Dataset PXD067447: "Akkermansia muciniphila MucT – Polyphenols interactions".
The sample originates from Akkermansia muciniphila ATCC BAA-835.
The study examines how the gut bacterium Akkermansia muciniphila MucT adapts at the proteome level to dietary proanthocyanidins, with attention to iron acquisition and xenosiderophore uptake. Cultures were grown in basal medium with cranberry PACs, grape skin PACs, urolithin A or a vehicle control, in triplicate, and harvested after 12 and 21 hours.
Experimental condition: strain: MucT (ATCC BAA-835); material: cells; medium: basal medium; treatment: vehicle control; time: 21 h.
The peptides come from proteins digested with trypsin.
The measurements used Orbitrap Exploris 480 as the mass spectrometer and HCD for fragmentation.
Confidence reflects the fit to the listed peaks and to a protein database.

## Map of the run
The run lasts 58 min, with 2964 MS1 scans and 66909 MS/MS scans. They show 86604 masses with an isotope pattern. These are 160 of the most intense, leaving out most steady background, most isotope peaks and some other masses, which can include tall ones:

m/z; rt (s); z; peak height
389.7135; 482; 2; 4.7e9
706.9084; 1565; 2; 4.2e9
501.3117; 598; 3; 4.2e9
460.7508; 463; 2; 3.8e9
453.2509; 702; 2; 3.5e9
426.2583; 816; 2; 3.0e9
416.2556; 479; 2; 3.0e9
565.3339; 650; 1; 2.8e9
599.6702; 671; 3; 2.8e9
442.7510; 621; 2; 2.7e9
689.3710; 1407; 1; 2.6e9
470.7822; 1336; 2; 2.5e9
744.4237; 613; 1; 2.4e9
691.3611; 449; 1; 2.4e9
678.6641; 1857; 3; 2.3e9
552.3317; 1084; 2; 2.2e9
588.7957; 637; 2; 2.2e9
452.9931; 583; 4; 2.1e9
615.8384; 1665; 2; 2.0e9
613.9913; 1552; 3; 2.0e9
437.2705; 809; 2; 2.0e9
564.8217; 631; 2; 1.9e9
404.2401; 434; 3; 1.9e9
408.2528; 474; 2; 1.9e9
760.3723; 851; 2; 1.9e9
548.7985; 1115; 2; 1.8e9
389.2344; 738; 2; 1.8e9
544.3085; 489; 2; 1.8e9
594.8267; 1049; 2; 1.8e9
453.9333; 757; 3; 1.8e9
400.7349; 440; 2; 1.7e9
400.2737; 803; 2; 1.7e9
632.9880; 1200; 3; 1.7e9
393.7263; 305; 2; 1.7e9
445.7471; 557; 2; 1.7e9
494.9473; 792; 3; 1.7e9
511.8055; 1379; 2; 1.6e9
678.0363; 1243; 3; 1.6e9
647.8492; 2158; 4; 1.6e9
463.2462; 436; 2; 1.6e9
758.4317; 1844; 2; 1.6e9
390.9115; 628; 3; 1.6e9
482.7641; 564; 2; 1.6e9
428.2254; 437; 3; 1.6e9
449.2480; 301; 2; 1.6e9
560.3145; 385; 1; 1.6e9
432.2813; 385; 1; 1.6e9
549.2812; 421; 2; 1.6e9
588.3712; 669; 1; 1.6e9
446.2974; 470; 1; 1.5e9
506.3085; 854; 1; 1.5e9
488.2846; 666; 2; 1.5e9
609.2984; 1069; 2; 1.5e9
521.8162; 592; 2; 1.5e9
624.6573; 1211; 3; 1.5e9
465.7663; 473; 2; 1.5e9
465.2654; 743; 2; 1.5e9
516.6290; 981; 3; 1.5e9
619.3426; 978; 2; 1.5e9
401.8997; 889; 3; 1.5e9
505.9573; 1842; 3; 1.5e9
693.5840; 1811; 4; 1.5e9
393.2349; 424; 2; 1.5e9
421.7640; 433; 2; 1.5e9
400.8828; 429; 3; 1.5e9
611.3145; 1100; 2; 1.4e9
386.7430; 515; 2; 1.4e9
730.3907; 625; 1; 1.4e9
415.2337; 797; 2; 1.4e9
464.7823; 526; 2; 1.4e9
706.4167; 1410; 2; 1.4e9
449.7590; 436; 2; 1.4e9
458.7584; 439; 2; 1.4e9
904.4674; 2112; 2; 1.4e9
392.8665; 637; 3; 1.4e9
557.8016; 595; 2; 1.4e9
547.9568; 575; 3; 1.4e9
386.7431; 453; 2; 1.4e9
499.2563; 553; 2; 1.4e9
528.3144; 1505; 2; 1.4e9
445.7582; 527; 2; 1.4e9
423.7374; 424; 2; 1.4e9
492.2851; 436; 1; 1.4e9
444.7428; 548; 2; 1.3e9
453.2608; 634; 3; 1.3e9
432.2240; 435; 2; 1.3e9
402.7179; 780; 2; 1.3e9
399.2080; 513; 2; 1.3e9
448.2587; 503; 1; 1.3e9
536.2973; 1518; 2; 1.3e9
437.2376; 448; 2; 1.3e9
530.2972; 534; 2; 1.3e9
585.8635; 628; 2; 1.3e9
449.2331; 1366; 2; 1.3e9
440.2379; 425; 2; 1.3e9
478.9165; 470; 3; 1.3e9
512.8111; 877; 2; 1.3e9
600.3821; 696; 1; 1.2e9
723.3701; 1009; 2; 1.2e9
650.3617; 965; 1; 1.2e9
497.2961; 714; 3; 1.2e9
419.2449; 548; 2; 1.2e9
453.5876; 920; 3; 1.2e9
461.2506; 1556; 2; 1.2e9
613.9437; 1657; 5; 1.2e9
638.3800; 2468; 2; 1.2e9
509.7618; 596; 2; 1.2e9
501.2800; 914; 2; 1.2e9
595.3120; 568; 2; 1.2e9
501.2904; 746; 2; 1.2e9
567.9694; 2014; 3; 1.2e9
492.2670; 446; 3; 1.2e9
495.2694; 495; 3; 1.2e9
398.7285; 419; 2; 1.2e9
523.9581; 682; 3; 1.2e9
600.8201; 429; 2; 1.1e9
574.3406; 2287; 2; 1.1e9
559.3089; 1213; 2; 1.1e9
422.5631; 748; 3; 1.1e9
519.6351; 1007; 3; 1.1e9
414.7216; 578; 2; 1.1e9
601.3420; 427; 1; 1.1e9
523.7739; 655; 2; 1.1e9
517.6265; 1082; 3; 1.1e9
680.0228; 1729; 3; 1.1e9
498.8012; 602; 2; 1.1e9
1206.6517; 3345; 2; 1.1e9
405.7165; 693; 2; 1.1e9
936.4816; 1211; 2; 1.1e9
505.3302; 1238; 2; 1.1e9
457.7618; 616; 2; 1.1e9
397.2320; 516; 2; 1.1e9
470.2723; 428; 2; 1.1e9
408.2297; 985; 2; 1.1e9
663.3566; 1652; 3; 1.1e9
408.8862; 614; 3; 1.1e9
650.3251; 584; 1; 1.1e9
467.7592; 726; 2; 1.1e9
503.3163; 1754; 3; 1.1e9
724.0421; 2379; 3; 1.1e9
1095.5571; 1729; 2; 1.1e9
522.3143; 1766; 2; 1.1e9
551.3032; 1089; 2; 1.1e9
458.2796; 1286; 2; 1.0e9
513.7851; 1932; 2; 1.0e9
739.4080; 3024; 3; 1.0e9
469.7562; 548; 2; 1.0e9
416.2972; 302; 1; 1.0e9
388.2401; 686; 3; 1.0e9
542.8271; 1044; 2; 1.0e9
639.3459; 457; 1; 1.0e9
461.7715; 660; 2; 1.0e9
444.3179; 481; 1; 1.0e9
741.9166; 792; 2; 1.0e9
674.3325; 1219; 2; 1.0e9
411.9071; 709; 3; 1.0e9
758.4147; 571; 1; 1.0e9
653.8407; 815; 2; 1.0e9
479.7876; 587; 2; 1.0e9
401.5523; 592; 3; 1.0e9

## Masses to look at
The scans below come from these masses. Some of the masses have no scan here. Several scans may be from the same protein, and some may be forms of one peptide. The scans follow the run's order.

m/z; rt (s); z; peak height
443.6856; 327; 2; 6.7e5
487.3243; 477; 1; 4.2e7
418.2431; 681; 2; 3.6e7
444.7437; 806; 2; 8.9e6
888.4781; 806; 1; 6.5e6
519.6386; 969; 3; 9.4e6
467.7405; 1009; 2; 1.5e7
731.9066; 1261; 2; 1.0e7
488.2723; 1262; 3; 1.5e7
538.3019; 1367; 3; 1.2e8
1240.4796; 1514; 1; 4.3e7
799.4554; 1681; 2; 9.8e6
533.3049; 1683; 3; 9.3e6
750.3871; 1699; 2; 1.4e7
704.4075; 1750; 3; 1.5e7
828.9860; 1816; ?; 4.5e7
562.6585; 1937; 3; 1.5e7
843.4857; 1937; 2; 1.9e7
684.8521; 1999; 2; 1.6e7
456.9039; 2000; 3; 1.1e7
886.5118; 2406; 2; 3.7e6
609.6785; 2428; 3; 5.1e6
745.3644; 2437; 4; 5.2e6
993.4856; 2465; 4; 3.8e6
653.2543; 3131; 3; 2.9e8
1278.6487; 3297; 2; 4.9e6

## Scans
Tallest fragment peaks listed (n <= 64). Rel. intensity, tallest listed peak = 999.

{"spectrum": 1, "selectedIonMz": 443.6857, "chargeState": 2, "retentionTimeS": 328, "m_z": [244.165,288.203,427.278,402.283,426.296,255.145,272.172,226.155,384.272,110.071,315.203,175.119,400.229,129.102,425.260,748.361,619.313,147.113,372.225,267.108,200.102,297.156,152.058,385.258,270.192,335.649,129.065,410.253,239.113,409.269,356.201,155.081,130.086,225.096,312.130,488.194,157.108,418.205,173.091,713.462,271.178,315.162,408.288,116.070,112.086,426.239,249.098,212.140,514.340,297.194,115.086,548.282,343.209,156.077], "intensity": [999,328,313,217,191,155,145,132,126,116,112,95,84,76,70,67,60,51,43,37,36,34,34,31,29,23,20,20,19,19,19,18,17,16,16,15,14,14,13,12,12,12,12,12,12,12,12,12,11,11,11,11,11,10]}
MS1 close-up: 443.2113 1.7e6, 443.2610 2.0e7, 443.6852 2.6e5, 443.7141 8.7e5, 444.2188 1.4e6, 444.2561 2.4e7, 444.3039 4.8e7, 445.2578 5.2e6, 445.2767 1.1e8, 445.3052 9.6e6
Ion assignments: 175.119 -> y1 +R; 418.205 -> y4 +GGE; 335.649 -> y6^2 +HD; 157.108 -> y1-H2O; 110.071 -> immonium H; 112.086 -> immonium R-NH3
Ranked matches: {"SEHDGGER": "90%"}

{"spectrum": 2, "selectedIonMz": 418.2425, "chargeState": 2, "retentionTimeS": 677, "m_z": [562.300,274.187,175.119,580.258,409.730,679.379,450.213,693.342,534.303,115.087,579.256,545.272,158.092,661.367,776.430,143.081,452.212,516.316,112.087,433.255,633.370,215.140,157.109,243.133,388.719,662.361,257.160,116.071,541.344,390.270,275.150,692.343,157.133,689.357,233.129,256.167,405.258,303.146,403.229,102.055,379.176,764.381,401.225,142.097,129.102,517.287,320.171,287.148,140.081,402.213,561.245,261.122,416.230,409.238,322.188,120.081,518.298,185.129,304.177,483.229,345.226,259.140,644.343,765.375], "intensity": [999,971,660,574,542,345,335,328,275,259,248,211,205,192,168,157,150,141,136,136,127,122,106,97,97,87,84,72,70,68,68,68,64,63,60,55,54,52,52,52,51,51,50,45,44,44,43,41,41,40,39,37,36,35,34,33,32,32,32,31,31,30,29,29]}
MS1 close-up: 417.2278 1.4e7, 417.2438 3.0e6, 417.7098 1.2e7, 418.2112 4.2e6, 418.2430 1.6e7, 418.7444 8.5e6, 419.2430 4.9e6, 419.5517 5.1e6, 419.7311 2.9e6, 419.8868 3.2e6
Ion assignments: none
Ranked matches: no confident match
A peptide near this m/z would explain some peaks: AALEACTR, charge 2, m/z 417.71; its peaks: 143.081 -> b2; 175.119 -> y1; 256.167 -> b3; 379.176 -> y3; 450.213 -> y4; 579.256 -> y5; 692.343 -> y6

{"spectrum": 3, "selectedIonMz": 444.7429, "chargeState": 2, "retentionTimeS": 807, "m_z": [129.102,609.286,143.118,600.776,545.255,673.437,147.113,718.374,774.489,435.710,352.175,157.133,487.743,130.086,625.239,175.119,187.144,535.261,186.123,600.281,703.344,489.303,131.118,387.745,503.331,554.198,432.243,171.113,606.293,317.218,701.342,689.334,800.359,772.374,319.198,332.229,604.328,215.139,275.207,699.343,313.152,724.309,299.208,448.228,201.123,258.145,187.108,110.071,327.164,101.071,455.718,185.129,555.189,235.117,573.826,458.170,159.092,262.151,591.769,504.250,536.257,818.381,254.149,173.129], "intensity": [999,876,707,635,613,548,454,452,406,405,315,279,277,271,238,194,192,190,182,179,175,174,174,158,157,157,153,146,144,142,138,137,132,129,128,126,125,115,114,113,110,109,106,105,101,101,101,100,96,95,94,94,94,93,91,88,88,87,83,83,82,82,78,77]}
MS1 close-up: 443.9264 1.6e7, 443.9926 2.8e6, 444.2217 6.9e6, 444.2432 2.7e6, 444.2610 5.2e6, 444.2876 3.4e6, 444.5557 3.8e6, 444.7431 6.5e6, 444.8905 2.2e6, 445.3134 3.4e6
Ion assignments: 147.113 -> y1 +K; 319.198 -> y3 +TA; 489.303 -> y5 +GL; 604.328 -> y6 +D; 718.374 -> y7 +N; 171.113 -> b2 +GL; 129.102 -> y1-H2O; 130.086 -> y1-NH3; 201.123 -> y2-NH3; 701.342 -> y7-NH3; 143.118 -> a2
Ranked matches: {"GLNDGLTAK": "99%"}
Probable second peptide in the scan: LQDREGPSWSR, charge 3, m/z 444.22; its peaks: 175.119 -> y1; 262.151 -> y2; 448.228 -> y3; 535.261 -> y4; 689.334 -> y6; 699.343 -> b6; 818.381 -> y7

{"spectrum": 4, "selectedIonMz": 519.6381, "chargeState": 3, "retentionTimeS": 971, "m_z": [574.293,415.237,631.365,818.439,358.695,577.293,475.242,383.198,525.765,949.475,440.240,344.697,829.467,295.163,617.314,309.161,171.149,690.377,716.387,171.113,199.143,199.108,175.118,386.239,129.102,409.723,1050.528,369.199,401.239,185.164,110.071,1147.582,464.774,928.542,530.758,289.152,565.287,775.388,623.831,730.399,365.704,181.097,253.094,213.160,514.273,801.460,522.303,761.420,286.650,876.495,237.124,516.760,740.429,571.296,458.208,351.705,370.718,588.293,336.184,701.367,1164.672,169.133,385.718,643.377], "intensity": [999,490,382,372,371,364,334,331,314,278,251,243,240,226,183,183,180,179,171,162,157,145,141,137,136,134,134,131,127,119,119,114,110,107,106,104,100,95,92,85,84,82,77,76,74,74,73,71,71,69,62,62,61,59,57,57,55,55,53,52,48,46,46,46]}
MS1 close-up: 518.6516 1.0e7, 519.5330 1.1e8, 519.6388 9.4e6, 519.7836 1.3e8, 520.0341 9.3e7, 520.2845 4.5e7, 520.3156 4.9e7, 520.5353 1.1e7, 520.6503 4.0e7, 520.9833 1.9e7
Ion assignments: none
Ranked matches: unassigned
A peptide near this m/z would explain some peaks: KHDHVVLVPTMGALHAGHR, charge 4, m/z 519.53; its peaks: 175.118 -> y1; 369.199 -> y3; 577.293 -> y5; 617.314 -> b5; 690.377 -> y6; 716.387 -> b6; 761.420 -> y7; 818.439 -> y8; 829.467 -> b7; 928.542 -> b8; 949.475 -> y9; 1050.528 -> y10; 1147.582 -> y11

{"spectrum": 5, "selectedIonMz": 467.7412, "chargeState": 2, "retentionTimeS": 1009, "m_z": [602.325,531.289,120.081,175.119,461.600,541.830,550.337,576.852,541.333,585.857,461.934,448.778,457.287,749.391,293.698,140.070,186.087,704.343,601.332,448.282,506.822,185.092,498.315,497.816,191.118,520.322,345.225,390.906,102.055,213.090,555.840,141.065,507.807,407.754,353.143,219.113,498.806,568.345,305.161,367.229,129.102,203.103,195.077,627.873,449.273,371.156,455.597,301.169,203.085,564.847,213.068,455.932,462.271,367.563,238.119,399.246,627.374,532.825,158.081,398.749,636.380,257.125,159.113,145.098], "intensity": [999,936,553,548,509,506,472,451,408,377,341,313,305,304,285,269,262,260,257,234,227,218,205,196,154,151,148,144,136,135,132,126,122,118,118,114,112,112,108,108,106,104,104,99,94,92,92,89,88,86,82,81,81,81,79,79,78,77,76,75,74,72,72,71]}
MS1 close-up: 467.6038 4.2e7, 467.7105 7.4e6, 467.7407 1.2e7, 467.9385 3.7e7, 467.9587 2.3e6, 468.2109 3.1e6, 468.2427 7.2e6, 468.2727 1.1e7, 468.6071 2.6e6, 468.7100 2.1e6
Ion assignments: 175.119 -> y1 +R; 345.225 -> y3 +GI; 531.289 -> y5 +GE; 602.325 -> y6 +A; 749.391 -> y7 +F; 186.087 -> b3 +GGA; 102.055 -> immonium E; 120.081 -> immonium F
Ranked matches: {"GGAFAGEGIR": "99%"}

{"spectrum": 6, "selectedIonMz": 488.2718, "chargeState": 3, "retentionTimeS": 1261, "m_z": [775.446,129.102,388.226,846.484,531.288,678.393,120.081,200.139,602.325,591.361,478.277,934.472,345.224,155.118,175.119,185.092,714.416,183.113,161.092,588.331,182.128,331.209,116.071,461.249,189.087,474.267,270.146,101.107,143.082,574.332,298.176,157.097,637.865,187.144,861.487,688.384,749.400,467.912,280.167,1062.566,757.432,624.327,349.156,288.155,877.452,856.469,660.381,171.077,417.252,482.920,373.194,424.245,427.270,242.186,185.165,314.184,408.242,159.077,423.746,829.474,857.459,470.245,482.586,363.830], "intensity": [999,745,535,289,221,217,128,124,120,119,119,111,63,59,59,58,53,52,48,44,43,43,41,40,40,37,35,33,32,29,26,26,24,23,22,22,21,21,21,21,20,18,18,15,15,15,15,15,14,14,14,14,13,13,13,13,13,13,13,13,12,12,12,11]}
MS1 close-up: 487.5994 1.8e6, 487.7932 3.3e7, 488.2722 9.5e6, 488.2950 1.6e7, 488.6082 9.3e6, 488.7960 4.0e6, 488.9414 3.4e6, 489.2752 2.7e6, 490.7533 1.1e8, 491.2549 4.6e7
Compared with scan 5, the neutral mass is about 528.33 Da heavier. Recurring here: that scan's y1, y3, y5, y6 and y7. Moved by the same mass: scan 5's b3 to 714.416 (b8 here).
Ion assignments: 175.119 -> y1 +R; 345.224 -> y3 +GI; 474.267 -> y4 +E; 531.288 -> y5 +G; 602.325 -> y6 +A; 749.400 -> y7 +F; 877.452 -> y9 +GA; 934.472 -> y10 +G; 1062.566 -> y11 +K; 588.331 -> y12^2 +L; 637.865 -> y13^2 +V; 688.384 -> y14^2 +T; 189.087 -> b2 +ST; 288.155 -> b3 +V; 714.416 -> b8; 861.487 -> b9 +F; 171.077 -> b2-H2O; 270.146 -> b3-H2O; 161.092 -> a2; 314.184 -> internal-KGGA; 101.107 -> immonium K; 120.081 -> immonium F
Ranked matches: {"STVLKGGAFAGEGIR": "99%"}
Probable second peptide in the scan: KAPSLFGVR, charge 2, m/z 487.79; its peaks: 200.139 -> b2; 331.209 -> y3; 478.277 -> y4; 591.361 -> y5; 678.393 -> y6; 775.446 -> y7; 846.484 -> y8

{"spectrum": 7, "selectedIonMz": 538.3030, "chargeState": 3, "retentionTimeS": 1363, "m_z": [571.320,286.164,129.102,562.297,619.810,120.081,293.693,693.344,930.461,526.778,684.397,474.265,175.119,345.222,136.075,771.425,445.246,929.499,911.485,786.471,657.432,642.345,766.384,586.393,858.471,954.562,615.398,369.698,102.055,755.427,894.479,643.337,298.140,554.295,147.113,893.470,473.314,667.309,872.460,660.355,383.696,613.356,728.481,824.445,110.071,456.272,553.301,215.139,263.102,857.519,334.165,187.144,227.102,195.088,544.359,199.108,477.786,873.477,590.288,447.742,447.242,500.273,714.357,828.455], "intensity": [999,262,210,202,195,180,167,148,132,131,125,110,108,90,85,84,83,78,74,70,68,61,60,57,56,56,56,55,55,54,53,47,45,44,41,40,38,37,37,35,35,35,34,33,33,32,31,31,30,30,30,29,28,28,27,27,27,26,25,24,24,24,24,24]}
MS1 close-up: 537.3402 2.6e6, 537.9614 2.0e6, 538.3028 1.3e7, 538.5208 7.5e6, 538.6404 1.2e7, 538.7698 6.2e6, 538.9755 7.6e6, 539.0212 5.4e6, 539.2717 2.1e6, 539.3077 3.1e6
Ion assignments: 175.119 -> y1 +R; 345.222 -> y3 +AV; 474.265 -> y4 +E; 571.320 -> y5 +P; 286.164 -> y5^2; 771.425 -> y7 +SL; 858.471 -> y8 +S; 500.273 -> b4; 613.356 -> b5 +I; 684.397 -> b6 +A; 755.427 -> b7 +A; 929.499 -> b9 +SS; 553.301 -> y5-H2O; 554.295 -> y5-NH3; 369.698 -> b7-NH3^2; 824.445 -> b8-H2O; 911.485 -> b9-H2O; 199.108 -> internal-PE-CO; 227.102 -> internal-PE; 298.140 -> internal-PEA; 102.055 -> immonium E
Ranked matches: {"IKEEIAASSLPEAVR": "99%"}
Probable second peptide in the scan: LTDKTTPAEALQVVK, charge 3, m/z 538.64; its peaks: 147.113 -> y1; 215.139 -> b2; 586.393 -> y5; 657.432 -> y6; 660.355 -> b6; 786.471 -> y7; 954.562 -> y9

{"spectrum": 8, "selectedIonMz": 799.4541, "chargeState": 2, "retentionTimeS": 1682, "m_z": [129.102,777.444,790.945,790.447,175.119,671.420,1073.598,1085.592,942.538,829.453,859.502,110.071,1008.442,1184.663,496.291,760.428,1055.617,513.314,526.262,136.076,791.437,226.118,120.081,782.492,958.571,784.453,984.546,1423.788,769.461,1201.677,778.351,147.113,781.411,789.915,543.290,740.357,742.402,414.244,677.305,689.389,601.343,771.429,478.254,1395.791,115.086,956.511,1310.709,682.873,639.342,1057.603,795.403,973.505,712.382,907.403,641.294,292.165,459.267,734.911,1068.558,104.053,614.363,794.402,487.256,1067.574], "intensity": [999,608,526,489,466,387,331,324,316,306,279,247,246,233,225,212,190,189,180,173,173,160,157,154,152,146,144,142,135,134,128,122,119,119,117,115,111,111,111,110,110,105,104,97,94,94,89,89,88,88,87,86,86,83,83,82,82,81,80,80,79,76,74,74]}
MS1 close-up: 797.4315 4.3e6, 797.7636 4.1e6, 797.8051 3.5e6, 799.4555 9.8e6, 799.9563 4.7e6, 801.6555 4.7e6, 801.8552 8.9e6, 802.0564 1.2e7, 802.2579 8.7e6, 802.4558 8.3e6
Ion assignments: 175.119 -> y1 +R; 513.314 -> y4 +PQI; 614.363 -> y5 +T; 829.453 -> y7 +SQ; 942.538 -> y8 +L; 1055.617 -> y9 +I; 1184.663 -> y10 +E; 414.244 -> b4; 543.290 -> b5 +E; 769.461 -> b7 +IL; 984.546 -> b9 +SQ; 1085.592 -> b10 +T; 1310.709 -> b12 +PQ; 1423.788 -> b13 +I; 496.291 -> y4-NH3; 526.262 -> b5-NH3; 639.342 -> b6-NH3; 1067.574 -> b10-H2O; 1068.558 -> b10-NH3; 1057.603 -> a10; 1395.791 -> a13; 790.447 -> precursor-H2O^2; 790.945 -> precursor-NH3^2
Ranked matches: {"SGIREILSQTPQIR": "99%"}

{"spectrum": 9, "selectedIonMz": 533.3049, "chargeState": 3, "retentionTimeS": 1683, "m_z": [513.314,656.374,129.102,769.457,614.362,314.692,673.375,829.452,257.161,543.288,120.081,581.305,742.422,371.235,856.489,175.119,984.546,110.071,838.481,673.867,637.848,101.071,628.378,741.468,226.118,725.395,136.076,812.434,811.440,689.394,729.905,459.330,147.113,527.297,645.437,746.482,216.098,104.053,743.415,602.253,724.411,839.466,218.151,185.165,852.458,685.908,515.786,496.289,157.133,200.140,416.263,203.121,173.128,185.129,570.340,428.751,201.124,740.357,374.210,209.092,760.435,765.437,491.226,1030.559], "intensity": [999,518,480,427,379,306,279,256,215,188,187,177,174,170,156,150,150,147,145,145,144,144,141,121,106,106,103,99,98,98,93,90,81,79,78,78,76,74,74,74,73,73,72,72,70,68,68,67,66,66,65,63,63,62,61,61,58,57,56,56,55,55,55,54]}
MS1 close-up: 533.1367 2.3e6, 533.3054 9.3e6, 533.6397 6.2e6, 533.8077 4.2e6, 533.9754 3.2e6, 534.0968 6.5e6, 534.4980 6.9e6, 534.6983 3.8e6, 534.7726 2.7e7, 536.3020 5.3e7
Same neutral mass as scan 8, at another charge and at about the same time. The peaks in common include that scan's b5, b7, b9, y1, y4, y5 and y7.
Ion assignments: 175.119 -> y1 +R; 416.263 -> y3 +QI; 513.314 -> y4 +P; 257.161 -> y4^2; 614.362 -> y5 +T; 742.422 -> y6 +Q; 829.452 -> y7 +S; 543.288 -> b5; 656.374 -> b6 +I; 769.457 -> b7 +L; 856.489 -> b8 +S; 428.751 -> b8^2; 984.546 -> b9 +Q; 496.289 -> y4-NH3; 724.411 -> y6-H2O; 725.395 -> y6-NH3; 811.440 -> y7-H2O; 812.434 -> y7-NH3; 838.481 -> b8-H2O; 839.466 -> b8-NH3; 628.378 -> a6; 527.297 -> precursor-H2O^3; 173.128 -> internal-LS-CO; 201.124 -> internal-LS; 216.098 -> internal-SQ; 226.118 -> internal-PQ; 101.071 -> immonium Q
Ranked matches: {"SGIREILSQTPQIR": "99%"}

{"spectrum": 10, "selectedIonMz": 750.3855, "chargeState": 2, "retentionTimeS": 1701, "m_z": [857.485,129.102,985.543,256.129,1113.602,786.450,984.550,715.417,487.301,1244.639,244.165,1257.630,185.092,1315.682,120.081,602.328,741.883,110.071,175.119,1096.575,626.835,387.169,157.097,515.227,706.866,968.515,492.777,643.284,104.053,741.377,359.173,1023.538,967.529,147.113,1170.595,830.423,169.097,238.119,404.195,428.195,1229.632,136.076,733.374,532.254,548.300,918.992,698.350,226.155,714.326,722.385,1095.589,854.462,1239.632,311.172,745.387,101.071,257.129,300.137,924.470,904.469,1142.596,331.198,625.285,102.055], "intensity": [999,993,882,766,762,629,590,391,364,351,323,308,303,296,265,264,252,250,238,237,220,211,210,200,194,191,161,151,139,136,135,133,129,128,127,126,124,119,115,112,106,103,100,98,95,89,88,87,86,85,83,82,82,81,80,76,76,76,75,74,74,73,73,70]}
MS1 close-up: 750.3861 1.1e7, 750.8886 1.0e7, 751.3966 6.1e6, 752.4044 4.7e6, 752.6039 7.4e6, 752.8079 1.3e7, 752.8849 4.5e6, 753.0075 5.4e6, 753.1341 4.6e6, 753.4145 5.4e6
Ion assignments: 175.119 -> y1 +R; 487.301 -> y5; 602.328 -> y6 +D; 715.417 -> y7 +L; 786.450 -> y8 +A; 857.485 -> y9 +A; 985.543 -> y10 +Q; 1113.602 -> y11 +Q; 1244.639 -> y12 +M; 1315.682 -> y13 +A; 706.866 -> y14^2 +P; 185.092 -> b2 +SP; 256.129 -> b3 +A; 387.169 -> b4 +M; 515.227 -> b5 +Q; 643.284 -> b6 +Q; 714.326 -> b7 +A; 967.529 -> y10-H2O; 968.515 -> y10-NH3; 1095.589 -> y11-H2O; 1096.575 -> y11-NH3; 548.300 -> y11-H2O^2; 698.350 -> y14-NH3^2; 238.119 -> b3-H2O; 625.285 -> b6-H2O; 157.097 -> a2; 359.173 -> a4; 741.377 -> precursor-H2O^2; 741.883 -> precursor-NH3^2; 169.097 -> internal-PA; 300.137 -> internal-PAM; 428.195 -> internal-PAMQ; 101.071 -> immonium Q; 104.053 -> immonium M
Ranked matches: {"SPAMQQAALDAAGIR": "99%"}

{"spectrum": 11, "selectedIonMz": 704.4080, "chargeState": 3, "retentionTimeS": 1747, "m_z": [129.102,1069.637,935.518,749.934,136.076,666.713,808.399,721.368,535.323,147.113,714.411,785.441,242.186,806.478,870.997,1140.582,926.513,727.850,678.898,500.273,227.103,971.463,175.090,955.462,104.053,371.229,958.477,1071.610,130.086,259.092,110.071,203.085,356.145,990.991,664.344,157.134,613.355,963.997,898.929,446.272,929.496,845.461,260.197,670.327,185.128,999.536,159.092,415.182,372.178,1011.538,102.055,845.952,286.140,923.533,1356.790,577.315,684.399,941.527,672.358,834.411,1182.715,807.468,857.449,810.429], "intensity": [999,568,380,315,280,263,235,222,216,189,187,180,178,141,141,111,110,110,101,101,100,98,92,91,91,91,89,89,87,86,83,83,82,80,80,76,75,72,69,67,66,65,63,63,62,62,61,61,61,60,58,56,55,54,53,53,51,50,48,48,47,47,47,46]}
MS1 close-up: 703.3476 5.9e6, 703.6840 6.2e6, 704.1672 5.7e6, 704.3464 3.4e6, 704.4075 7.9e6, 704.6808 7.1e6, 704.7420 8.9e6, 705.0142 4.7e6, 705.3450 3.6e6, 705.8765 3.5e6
Relative to scan 7, this peptide measures about 498.32 Da heavier. The peaks in common include scan 7's b4, b5, b6 and b9. Moved by the same mass, divided by the ion's charge: scan 7's y5 to 1069.637 (y10 here), y5^2 to 535.323 (y10^2 here), y8 to 1356.790 (y13 here).
Ion assignments: 147.113 -> y1 +K; 260.197 -> y2 +L; 1069.637 -> y10; 535.323 -> y10^2; 1182.715 -> y11 +L; 1356.790 -> y13 +SS; 678.898 -> y13^2; 714.411 -> y14^2 +A; 749.934 -> y15^2 +A; 806.478 -> y16^2 +I; 870.997 -> y17^2 +E; 935.518 -> y18^2 +E; 666.713 -> y19^3 +K; 242.186 -> b2 +IK; 371.229 -> b3 +E; 500.273 -> b4 +E; 613.355 -> b5 +I; 684.399 -> b6 +A; 929.496 -> b9 +ASS; 926.513 -> b18^2; 129.102 -> y1-H2O; 130.086 -> y1-NH3; 372.178 -> internal-EEI; 102.055 -> immonium E
Ranked matches: {"IKEEIAASSLPEAVRASVLK": "99%"}
Probable second peptide in the scan: KVSVEELPEEYSGSMTLGR, charge 3, m/z 704.35; its peaks: 446.272 -> y4; 577.315 -> y5; 664.344 -> y6; 672.358 -> b6; 721.368 -> y7; 785.441 -> b7; 808.399 -> y8; 971.463 -> y9; 1011.538 -> b9; 1140.582 -> b10

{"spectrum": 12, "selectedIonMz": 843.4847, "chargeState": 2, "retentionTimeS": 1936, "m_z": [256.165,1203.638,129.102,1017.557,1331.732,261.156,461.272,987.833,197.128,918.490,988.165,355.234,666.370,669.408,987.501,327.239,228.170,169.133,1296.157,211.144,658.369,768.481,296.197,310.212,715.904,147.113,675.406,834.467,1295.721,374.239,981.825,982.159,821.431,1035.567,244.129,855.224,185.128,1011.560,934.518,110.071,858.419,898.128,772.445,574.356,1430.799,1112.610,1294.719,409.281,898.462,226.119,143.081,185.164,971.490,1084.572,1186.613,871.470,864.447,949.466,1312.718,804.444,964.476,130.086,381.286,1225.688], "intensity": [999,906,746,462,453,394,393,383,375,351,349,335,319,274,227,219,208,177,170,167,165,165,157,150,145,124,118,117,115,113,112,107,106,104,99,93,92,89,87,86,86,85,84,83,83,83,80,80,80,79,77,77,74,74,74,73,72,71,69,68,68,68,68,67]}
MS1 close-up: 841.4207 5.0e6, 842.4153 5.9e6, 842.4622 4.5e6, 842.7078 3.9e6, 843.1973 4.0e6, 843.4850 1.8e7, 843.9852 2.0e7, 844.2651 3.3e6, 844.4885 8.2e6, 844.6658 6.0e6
Ion assignments: 147.113 -> y1 +K; 261.156 -> y2 +N; 374.239 -> y3 +I; 461.272 -> y4 +S; 574.356 -> y5 +I; 675.406 -> y6 +T; 804.444 -> y7 +E; 918.490 -> y8 +N; 1017.557 -> y9 +V; 1203.638 -> y10 +W; 1331.732 -> y11 +K; 666.370 -> y11^2; 1430.799 -> y12 +V; 715.904 -> y12^2; 772.445 -> y13^2 +L; 143.081 -> b2 +AA; 256.165 -> b3 +L; 355.234 -> b4 +V; 669.408 -> b6 +KW; 768.481 -> b7 +V; 1011.560 -> b9 +NE; 1112.610 -> b10 +T; 1225.688 -> b11 +I; 1312.718 -> b12 +S; 129.102 -> y1-H2O; 130.086 -> y1-NH3; 244.129 -> y2-NH3; 1186.613 -> y10-NH3; 1294.719 -> b12-H2O; 228.170 -> a3; 327.239 -> a4; 185.128 -> internal-AL; 1295.721 -> b12-H2O+i
Ranked matches: {"AALVKWVNETISINK": "99%"}
Probable second peptide in the scan: VPVLPGDTPESLHARIQEQEHTLYPAMIAR, charge 4, m/z 842.94; its peaks: 197.128 -> b2; 296.197 -> b3; 409.281 -> b4; 658.369 -> y6; 821.431 -> y7; 934.518 -> y8; 1035.567 -> y9

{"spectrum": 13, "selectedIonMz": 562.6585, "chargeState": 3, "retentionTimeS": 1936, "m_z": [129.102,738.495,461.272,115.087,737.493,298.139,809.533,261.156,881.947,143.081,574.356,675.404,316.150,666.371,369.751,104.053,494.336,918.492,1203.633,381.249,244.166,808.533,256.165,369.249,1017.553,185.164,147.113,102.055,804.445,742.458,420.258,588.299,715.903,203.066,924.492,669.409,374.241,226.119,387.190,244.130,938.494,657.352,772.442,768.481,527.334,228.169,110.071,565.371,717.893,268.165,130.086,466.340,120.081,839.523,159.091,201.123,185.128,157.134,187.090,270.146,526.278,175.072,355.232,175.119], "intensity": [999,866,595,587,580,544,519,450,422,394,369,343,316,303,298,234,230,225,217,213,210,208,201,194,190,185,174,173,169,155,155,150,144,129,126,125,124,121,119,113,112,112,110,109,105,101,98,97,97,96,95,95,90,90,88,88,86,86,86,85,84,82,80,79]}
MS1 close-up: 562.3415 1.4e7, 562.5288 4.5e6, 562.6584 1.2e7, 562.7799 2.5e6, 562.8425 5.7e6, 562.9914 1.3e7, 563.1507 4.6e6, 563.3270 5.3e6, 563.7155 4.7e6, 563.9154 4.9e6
Same neutral mass as scan 12, at another charge and at about the same time. The peaks in common include scan 12's y6, y7, y8, y9, y10, y11^2, y12^2 and y13^2.
Ion assignments: 147.113 -> y1 +K; 261.156 -> y2 +N; 374.241 -> y3 +I; 461.272 -> y4 +S; 574.356 -> y5 +I; 675.404 -> y6 +T; 804.445 -> y7 +E; 918.492 -> y8 +N; 1017.553 -> y9 +V; 1203.633 -> y10 +W; 666.371 -> y11^2 +K; 715.903 -> y12^2 +V; 772.442 -> y13^2 +L; 143.081 -> b2 +AA; 256.165 -> b3 +L; 355.232 -> b4 +V; 669.409 -> b6 +KW; 768.481 -> b7 +V; 129.102 -> y1-H2O; 130.086 -> y1-NH3; 244.130 -> y2-NH3; 115.087 -> a2; 228.169 -> a3; 527.334 -> internal-LVKW; 102.055 -> immonium E; 159.091 -> immonium W
Ranked matches: {"AALVKWVNETISINK": "99%"}

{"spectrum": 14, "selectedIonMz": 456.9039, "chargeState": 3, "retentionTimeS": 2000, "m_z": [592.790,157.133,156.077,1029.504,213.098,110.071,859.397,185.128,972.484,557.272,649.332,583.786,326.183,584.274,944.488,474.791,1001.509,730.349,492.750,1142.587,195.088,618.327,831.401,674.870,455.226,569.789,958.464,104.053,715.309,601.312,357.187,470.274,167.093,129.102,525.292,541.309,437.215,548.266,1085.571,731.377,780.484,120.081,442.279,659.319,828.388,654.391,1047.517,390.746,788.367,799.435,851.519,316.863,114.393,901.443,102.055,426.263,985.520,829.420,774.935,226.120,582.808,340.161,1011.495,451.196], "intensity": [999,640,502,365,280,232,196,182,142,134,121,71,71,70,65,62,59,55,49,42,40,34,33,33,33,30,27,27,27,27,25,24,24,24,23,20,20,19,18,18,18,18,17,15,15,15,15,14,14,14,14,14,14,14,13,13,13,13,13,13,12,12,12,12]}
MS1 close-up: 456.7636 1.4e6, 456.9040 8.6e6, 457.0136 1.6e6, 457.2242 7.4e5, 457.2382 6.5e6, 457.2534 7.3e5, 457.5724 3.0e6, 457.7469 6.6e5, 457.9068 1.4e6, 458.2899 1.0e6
Ion assignments: 156.077 -> y1 +H; 213.098 -> y2 +G; 326.183 -> y3 +L; 455.226 -> y4 +E; 715.309 -> y6 +ME; 828.388 -> y7 +I; 492.750 -> y8^2 +R; 557.272 -> y9^2 +E; 592.790 -> y10^2 +A; 649.332 -> y11^2 +L; 185.128 -> b2 +AL; 541.309 -> b5 +AER; 654.391 -> b6 +I; 195.088 -> y2-H2O; 437.215 -> y4-H2O; 548.266 -> y9-H2O^2; 583.786 -> y10-H2O^2; 157.133 -> a2; 357.187 -> internal-AER; 470.274 -> internal-LAER; 102.055 -> immonium E; 104.053 -> immonium M; 110.071 -> immonium H
Ranked matches: {"ALAERIMEELGH": "99%"}

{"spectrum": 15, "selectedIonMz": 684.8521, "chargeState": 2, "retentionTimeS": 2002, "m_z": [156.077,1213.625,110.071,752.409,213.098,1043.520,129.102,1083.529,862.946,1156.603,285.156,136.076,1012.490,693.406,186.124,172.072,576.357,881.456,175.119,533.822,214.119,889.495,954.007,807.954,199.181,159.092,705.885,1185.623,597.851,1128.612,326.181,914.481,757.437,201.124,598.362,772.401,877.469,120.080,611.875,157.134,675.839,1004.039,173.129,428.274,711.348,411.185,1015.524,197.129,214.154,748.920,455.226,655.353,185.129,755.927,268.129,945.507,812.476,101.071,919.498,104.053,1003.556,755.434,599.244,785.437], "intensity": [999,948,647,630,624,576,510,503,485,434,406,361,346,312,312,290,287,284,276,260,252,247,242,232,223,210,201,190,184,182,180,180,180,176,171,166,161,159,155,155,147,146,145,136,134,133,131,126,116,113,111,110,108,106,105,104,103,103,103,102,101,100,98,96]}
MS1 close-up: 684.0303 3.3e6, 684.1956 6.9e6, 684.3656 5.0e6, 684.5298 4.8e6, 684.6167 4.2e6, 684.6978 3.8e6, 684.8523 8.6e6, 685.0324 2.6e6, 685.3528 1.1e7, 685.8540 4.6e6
The same neutral mass as scan 14, in a different charge state and at about the same time. The peaks in common include scan 14's b2, y1, y2, y3 and y4.
Ion assignments: 156.077 -> y1 +H; 213.098 -> y2 +G; 326.181 -> y3 +L; 455.226 -> y4 +E; 185.129 -> b2 +AL; 785.437 -> b7; 914.481 -> b8 +E; 1043.520 -> b9 +E; 1156.603 -> b10 +L; 1213.625 -> b11 +G; 157.134 -> a2; 757.437 -> a7; 1015.524 -> a9; 1128.612 -> a10; 1185.623 -> a11; 675.839 -> precursor-H2O^2; 104.053 -> immonium M; 110.071 -> immonium H
Ranked matches: {"ALAERIMEELGH": "99%"}

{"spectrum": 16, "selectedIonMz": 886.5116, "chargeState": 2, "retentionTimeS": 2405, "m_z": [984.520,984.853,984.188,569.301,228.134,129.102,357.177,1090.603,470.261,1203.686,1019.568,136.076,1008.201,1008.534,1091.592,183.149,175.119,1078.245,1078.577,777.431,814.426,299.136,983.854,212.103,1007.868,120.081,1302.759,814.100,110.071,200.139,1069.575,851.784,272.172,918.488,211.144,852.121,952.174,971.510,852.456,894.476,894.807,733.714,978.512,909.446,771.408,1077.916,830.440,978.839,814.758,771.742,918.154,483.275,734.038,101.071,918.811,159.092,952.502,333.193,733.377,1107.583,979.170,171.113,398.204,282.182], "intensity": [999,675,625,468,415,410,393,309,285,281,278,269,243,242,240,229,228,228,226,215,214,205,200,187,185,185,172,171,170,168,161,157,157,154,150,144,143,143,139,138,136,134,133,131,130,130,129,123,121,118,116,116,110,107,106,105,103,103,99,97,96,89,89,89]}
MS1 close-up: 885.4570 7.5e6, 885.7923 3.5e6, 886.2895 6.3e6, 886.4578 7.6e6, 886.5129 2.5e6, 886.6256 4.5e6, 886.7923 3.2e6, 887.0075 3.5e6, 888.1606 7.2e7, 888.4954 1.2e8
Ion assignments: 333.193 -> y2 +WK; 777.431 -> y6; 1019.568 -> y9 +GGK; 1090.603 -> y10 +A; 1203.686 -> y11 +L; 1302.759 -> y12 +V; 228.134 -> b2 +NL; 357.177 -> b3 +E; 470.261 -> b4 +I; 129.102 -> y1-H2O; 200.139 -> a2; 120.081 -> immonium F; 159.092 -> immonium W
Ranked matches: {"NLEIVLAGGKPLSFWK": "99%"}

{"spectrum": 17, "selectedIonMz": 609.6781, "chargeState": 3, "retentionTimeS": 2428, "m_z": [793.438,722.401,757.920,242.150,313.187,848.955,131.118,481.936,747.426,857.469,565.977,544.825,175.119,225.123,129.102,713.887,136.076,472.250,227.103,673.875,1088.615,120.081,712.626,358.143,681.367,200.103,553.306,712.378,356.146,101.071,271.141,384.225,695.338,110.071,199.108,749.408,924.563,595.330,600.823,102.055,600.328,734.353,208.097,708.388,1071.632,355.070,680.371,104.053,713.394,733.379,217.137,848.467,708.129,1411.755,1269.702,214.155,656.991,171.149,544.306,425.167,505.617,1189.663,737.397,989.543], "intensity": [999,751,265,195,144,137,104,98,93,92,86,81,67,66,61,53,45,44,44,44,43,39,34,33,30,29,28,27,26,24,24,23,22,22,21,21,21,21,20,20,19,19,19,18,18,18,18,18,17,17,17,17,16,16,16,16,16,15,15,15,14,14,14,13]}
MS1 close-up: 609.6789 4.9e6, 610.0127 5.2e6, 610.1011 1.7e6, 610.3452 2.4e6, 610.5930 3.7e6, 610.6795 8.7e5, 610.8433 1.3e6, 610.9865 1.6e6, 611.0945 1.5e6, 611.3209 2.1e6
Ion assignments: 175.119 -> y1 +R; 673.875 -> y11^2; 722.401 -> y12^2 +P; 757.920 -> y13^2 +A; 505.617 -> y13^3; 793.438 -> y14^2 +A; 857.469 -> y15^2 +Q; 242.150 -> b2 +IQ; 313.187 -> b3 +A; 384.225 -> b4 +A; 924.563 -> y8-NH3; 1071.632 -> y9-NH3; 713.394 -> y12-H2O^2; 713.887 -> y12-NH3^2; 749.408 -> y13-NH3^2; 848.467 -> y15-H2O^2; 848.955 -> y15-NH3^2; 225.123 -> b2-NH3; 214.155 -> a2; 199.108 -> internal-PE-CO; 200.103 -> internal-QA; 227.103 -> internal-PE; 271.141 -> internal-QAA; 356.146 -> internal-PEE; 101.071 -> immonium Q; 102.055 -> immonium E; 120.081 -> immonium F
Ranked matches: {"IQAAPEEFGEVVRLLR": "90%"}
Probable second peptide in the scan: RIPADQVDQLLTPIFDREAIK, charge 4, m/z 610.34; its peaks: 553.306 -> b5; 681.367 -> b6; 1088.615 -> y9; 1189.663 -> y10

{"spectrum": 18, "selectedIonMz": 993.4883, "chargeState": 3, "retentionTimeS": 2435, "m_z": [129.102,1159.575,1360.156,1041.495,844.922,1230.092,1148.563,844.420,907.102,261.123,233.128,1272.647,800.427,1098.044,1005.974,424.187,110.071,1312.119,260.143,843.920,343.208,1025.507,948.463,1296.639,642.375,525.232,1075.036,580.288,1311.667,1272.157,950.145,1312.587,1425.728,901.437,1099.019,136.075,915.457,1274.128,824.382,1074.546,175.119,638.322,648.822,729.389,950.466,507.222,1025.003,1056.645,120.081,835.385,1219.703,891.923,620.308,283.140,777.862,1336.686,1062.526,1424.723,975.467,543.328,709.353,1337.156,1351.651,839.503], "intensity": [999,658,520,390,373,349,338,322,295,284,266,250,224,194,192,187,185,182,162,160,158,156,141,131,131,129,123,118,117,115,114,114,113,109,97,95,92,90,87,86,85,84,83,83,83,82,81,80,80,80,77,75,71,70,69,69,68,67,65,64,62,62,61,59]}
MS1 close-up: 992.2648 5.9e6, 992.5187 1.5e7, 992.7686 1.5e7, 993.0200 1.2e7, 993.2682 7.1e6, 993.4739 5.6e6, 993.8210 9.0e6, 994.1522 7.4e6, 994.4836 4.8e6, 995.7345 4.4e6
Ion assignments: 175.119 -> y1 +R; 343.208 -> y3 +PA; 543.328 -> y5 +TV; 729.389 -> y7 +GE; 800.427 -> y8 +A; 915.457 -> y9 +D; 1062.526 -> y10 +F; 1159.575 -> y11 +P; 580.288 -> y11^2; 1296.639 -> y12 +H; 648.822 -> y12^2; 777.862 -> y14^2 +EE; 835.385 -> y15^2 +D; 891.923 -> y16^2 +L; 948.463 -> y17^2 +L; 1005.974 -> y18^2 +D; 1041.495 -> y19^2 +A; 1098.044 -> y20^2 +L; 1148.563 -> y21^2 +T; 1230.092 -> y22^2 +Y; 1360.156 -> y24^2 +PY; 907.102 -> y24^3; 260.143 -> b2 +MK; 1424.723 -> b12; 1351.651 -> y24-NH3^2; 901.437 -> b15-H2O^2; 233.128 -> internal-PY-CO; 261.123 -> internal-PY; 424.187 -> internal-PYY; 525.232 -> internal-PYYT; 638.322 -> internal-PYYTL; 709.353 -> internal-PYYTLA; 110.071 -> immonium H; 120.081 -> immonium F; 136.075 -> immonium Y; 1425.728 -> b12+i
Ranked matches: {"MKPYYTLADLLDEEHPFDAGETVPAR": "90%"}

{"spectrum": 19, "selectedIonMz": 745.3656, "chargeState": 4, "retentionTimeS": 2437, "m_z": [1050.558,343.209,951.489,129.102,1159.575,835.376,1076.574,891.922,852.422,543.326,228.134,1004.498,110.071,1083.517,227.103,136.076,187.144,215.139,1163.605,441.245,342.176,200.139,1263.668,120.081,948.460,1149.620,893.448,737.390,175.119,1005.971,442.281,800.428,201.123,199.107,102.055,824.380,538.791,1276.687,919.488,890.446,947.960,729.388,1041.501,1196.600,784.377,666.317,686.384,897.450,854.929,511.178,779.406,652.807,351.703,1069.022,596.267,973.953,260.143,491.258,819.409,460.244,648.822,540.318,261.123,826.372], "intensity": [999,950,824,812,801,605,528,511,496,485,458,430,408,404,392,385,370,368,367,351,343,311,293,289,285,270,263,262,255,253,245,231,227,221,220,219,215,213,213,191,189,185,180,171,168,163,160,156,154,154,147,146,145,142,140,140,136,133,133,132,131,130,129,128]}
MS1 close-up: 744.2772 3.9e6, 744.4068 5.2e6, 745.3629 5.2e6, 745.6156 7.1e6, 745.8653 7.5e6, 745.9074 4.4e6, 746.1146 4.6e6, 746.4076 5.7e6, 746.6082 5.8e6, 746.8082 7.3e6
Same neutral mass as scan 18, at another charge and at about the same time. Recurring here: scan 18's y8, y11, y12^2, y15^2, y16^2, y17^2, y18^2 and y19^2.
Ion assignments: 175.119 -> y1 +R; 343.209 -> y3 +PA; 442.281 -> y4 +V; 543.326 -> y5 +T; 729.388 -> y7 +GE; 800.428 -> y8 +A; 1159.575 -> y11 +PFD; 648.822 -> y12^2 +H; 835.376 -> y15^2 +DEE; 891.922 -> y16^2 +L; 948.460 -> y17^2 +L; 1005.971 -> y18^2 +D; 1041.501 -> y19^2 +A; 260.143 -> b2 +MK; 784.377 -> b6; 897.450 -> b7 +L; 1083.517 -> b9 +AD; 1196.600 -> b10 +L; 826.372 -> y15-H2O^2; 511.178 -> internal-DEEH; 102.055 -> immonium E; 110.071 -> immonium H; 120.081 -> immonium F; 136.076 -> immonium Y
Ranked matches: {"MKPYYTLADLLDEEHPFDAGETVPAR": "99%"}
Probable second peptide in the scan: NLNVVVDFVSASAR, charge 2, m/z 745.90; its peaks: 228.134 -> b2; 342.176 -> b3; 441.245 -> b4; 491.258 -> y5; 540.318 -> b5; 737.390 -> y7; 852.422 -> y8; 951.489 -> y9; 1050.558 -> y10; 1149.620 -> y11; 1263.668 -> y12

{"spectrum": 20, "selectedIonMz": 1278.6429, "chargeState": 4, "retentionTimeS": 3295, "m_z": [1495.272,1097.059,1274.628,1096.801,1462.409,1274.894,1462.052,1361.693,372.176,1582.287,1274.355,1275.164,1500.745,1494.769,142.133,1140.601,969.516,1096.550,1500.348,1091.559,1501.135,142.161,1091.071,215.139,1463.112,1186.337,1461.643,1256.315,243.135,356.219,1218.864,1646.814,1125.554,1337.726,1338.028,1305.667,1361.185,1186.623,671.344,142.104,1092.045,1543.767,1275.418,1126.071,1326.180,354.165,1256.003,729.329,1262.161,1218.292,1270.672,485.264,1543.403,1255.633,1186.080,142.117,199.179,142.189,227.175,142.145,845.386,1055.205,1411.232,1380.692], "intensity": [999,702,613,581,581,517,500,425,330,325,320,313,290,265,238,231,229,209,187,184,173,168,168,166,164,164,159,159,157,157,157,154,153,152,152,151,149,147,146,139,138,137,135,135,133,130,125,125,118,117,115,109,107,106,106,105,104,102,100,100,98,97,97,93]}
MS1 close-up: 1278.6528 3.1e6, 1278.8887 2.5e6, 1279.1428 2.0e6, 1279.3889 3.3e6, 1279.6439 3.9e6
Ion assignments: none
Ranked matches: no confident match

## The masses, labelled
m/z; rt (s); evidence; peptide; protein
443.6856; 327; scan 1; SEHDGGER; Nucleotidyltransferase domain-containing protein (A0AAX0WL26)
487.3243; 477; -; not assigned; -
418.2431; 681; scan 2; not assigned; -
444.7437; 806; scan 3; GLNDGLTAK; Nucleotidyltransferase domain-containing protein (A0AAX0WL26)
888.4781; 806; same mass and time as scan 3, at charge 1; GLNDGLTAK; Nucleotidyltransferase domain-containing protein (A0AAX0WL26)
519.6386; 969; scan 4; not assigned; -
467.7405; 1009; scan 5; GGAFAGEGIR; Flavodoxin-like domain-containing protein (B2UN11)
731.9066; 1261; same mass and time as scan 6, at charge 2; STVLKGGAFAGEGIR; Flavodoxin-like domain-containing protein (B2UN11)
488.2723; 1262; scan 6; STVLKGGAFAGEGIR; Flavodoxin-like domain-containing protein (B2UN11)
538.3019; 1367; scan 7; IKEEIAASSLPEAVR; Uncharacterized protein (B2UKV9)
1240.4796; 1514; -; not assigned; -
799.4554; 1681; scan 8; SGIREILSQTPQIR; Nucleotidyltransferase domain-containing protein (A0AAX0WL26)
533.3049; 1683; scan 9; SGIREILSQTPQIR; Nucleotidyltransferase domain-containing protein (A0AAX0WL26)
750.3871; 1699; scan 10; SPAMQQAALDAAGIR; aroE
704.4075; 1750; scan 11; IKEEIAASSLPEAVRASVLK; Uncharacterized protein (B2UKV9)
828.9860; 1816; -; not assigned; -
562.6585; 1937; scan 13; AALVKWVNETISINK; Flavodoxin-like domain-containing protein (B2UN11)
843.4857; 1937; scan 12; AALVKWVNETISINK; Flavodoxin-like domain-containing protein (B2UN11)
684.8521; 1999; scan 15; ALAERIMEELGH; miaA
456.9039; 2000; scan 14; ALAERIMEELGH; miaA
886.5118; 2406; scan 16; NLEIVLAGGKPLSFWK; miaA
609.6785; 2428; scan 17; IQAAPEEFGEVVRLLR; aroE
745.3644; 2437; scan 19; MKPYYTLADLLDEEHPFDAGETVPAR; aroE
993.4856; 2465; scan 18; MKPYYTLADLLDEEHPFDAGETVPAR; aroE
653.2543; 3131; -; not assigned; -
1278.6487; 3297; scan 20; not assigned; -

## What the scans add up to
- Scans 1, 3, 8 and 9: 3 peptides of Nucleotidyltransferase domain-containing protein (CXT95_03350, A0AAX0WL26). These scans cover residues 5-21 and 24-37 of its 116 residues.
- Scans 5, 6, 12 and 13: 3 peptides of Flavodoxin-like domain-containing protein (Amuc_1804, B2UN11). These scans cover residues 146-160 and 164-178 of its 178 residues.
- Scans 7 and 11: 2 peptides of Uncharacterized protein (Amuc_1409, B2UKV9). These scans cover residues 84-103 of its 150 residues.
- Scans 10, 17, 18 and 19: 3 peptides of Shikimate dehydrogenase (NADP(+)) (aroE, B2UNR8). These scans cover residues 1-26, 39-53 and 59-74 of its 310 residues.
- Scans 14, 15 and 16: 2 peptides of tRNA dimethylallyltransferase (miaA, B2UPK2). These scans cover residues 157-172 and 283-294 of its 294 residues.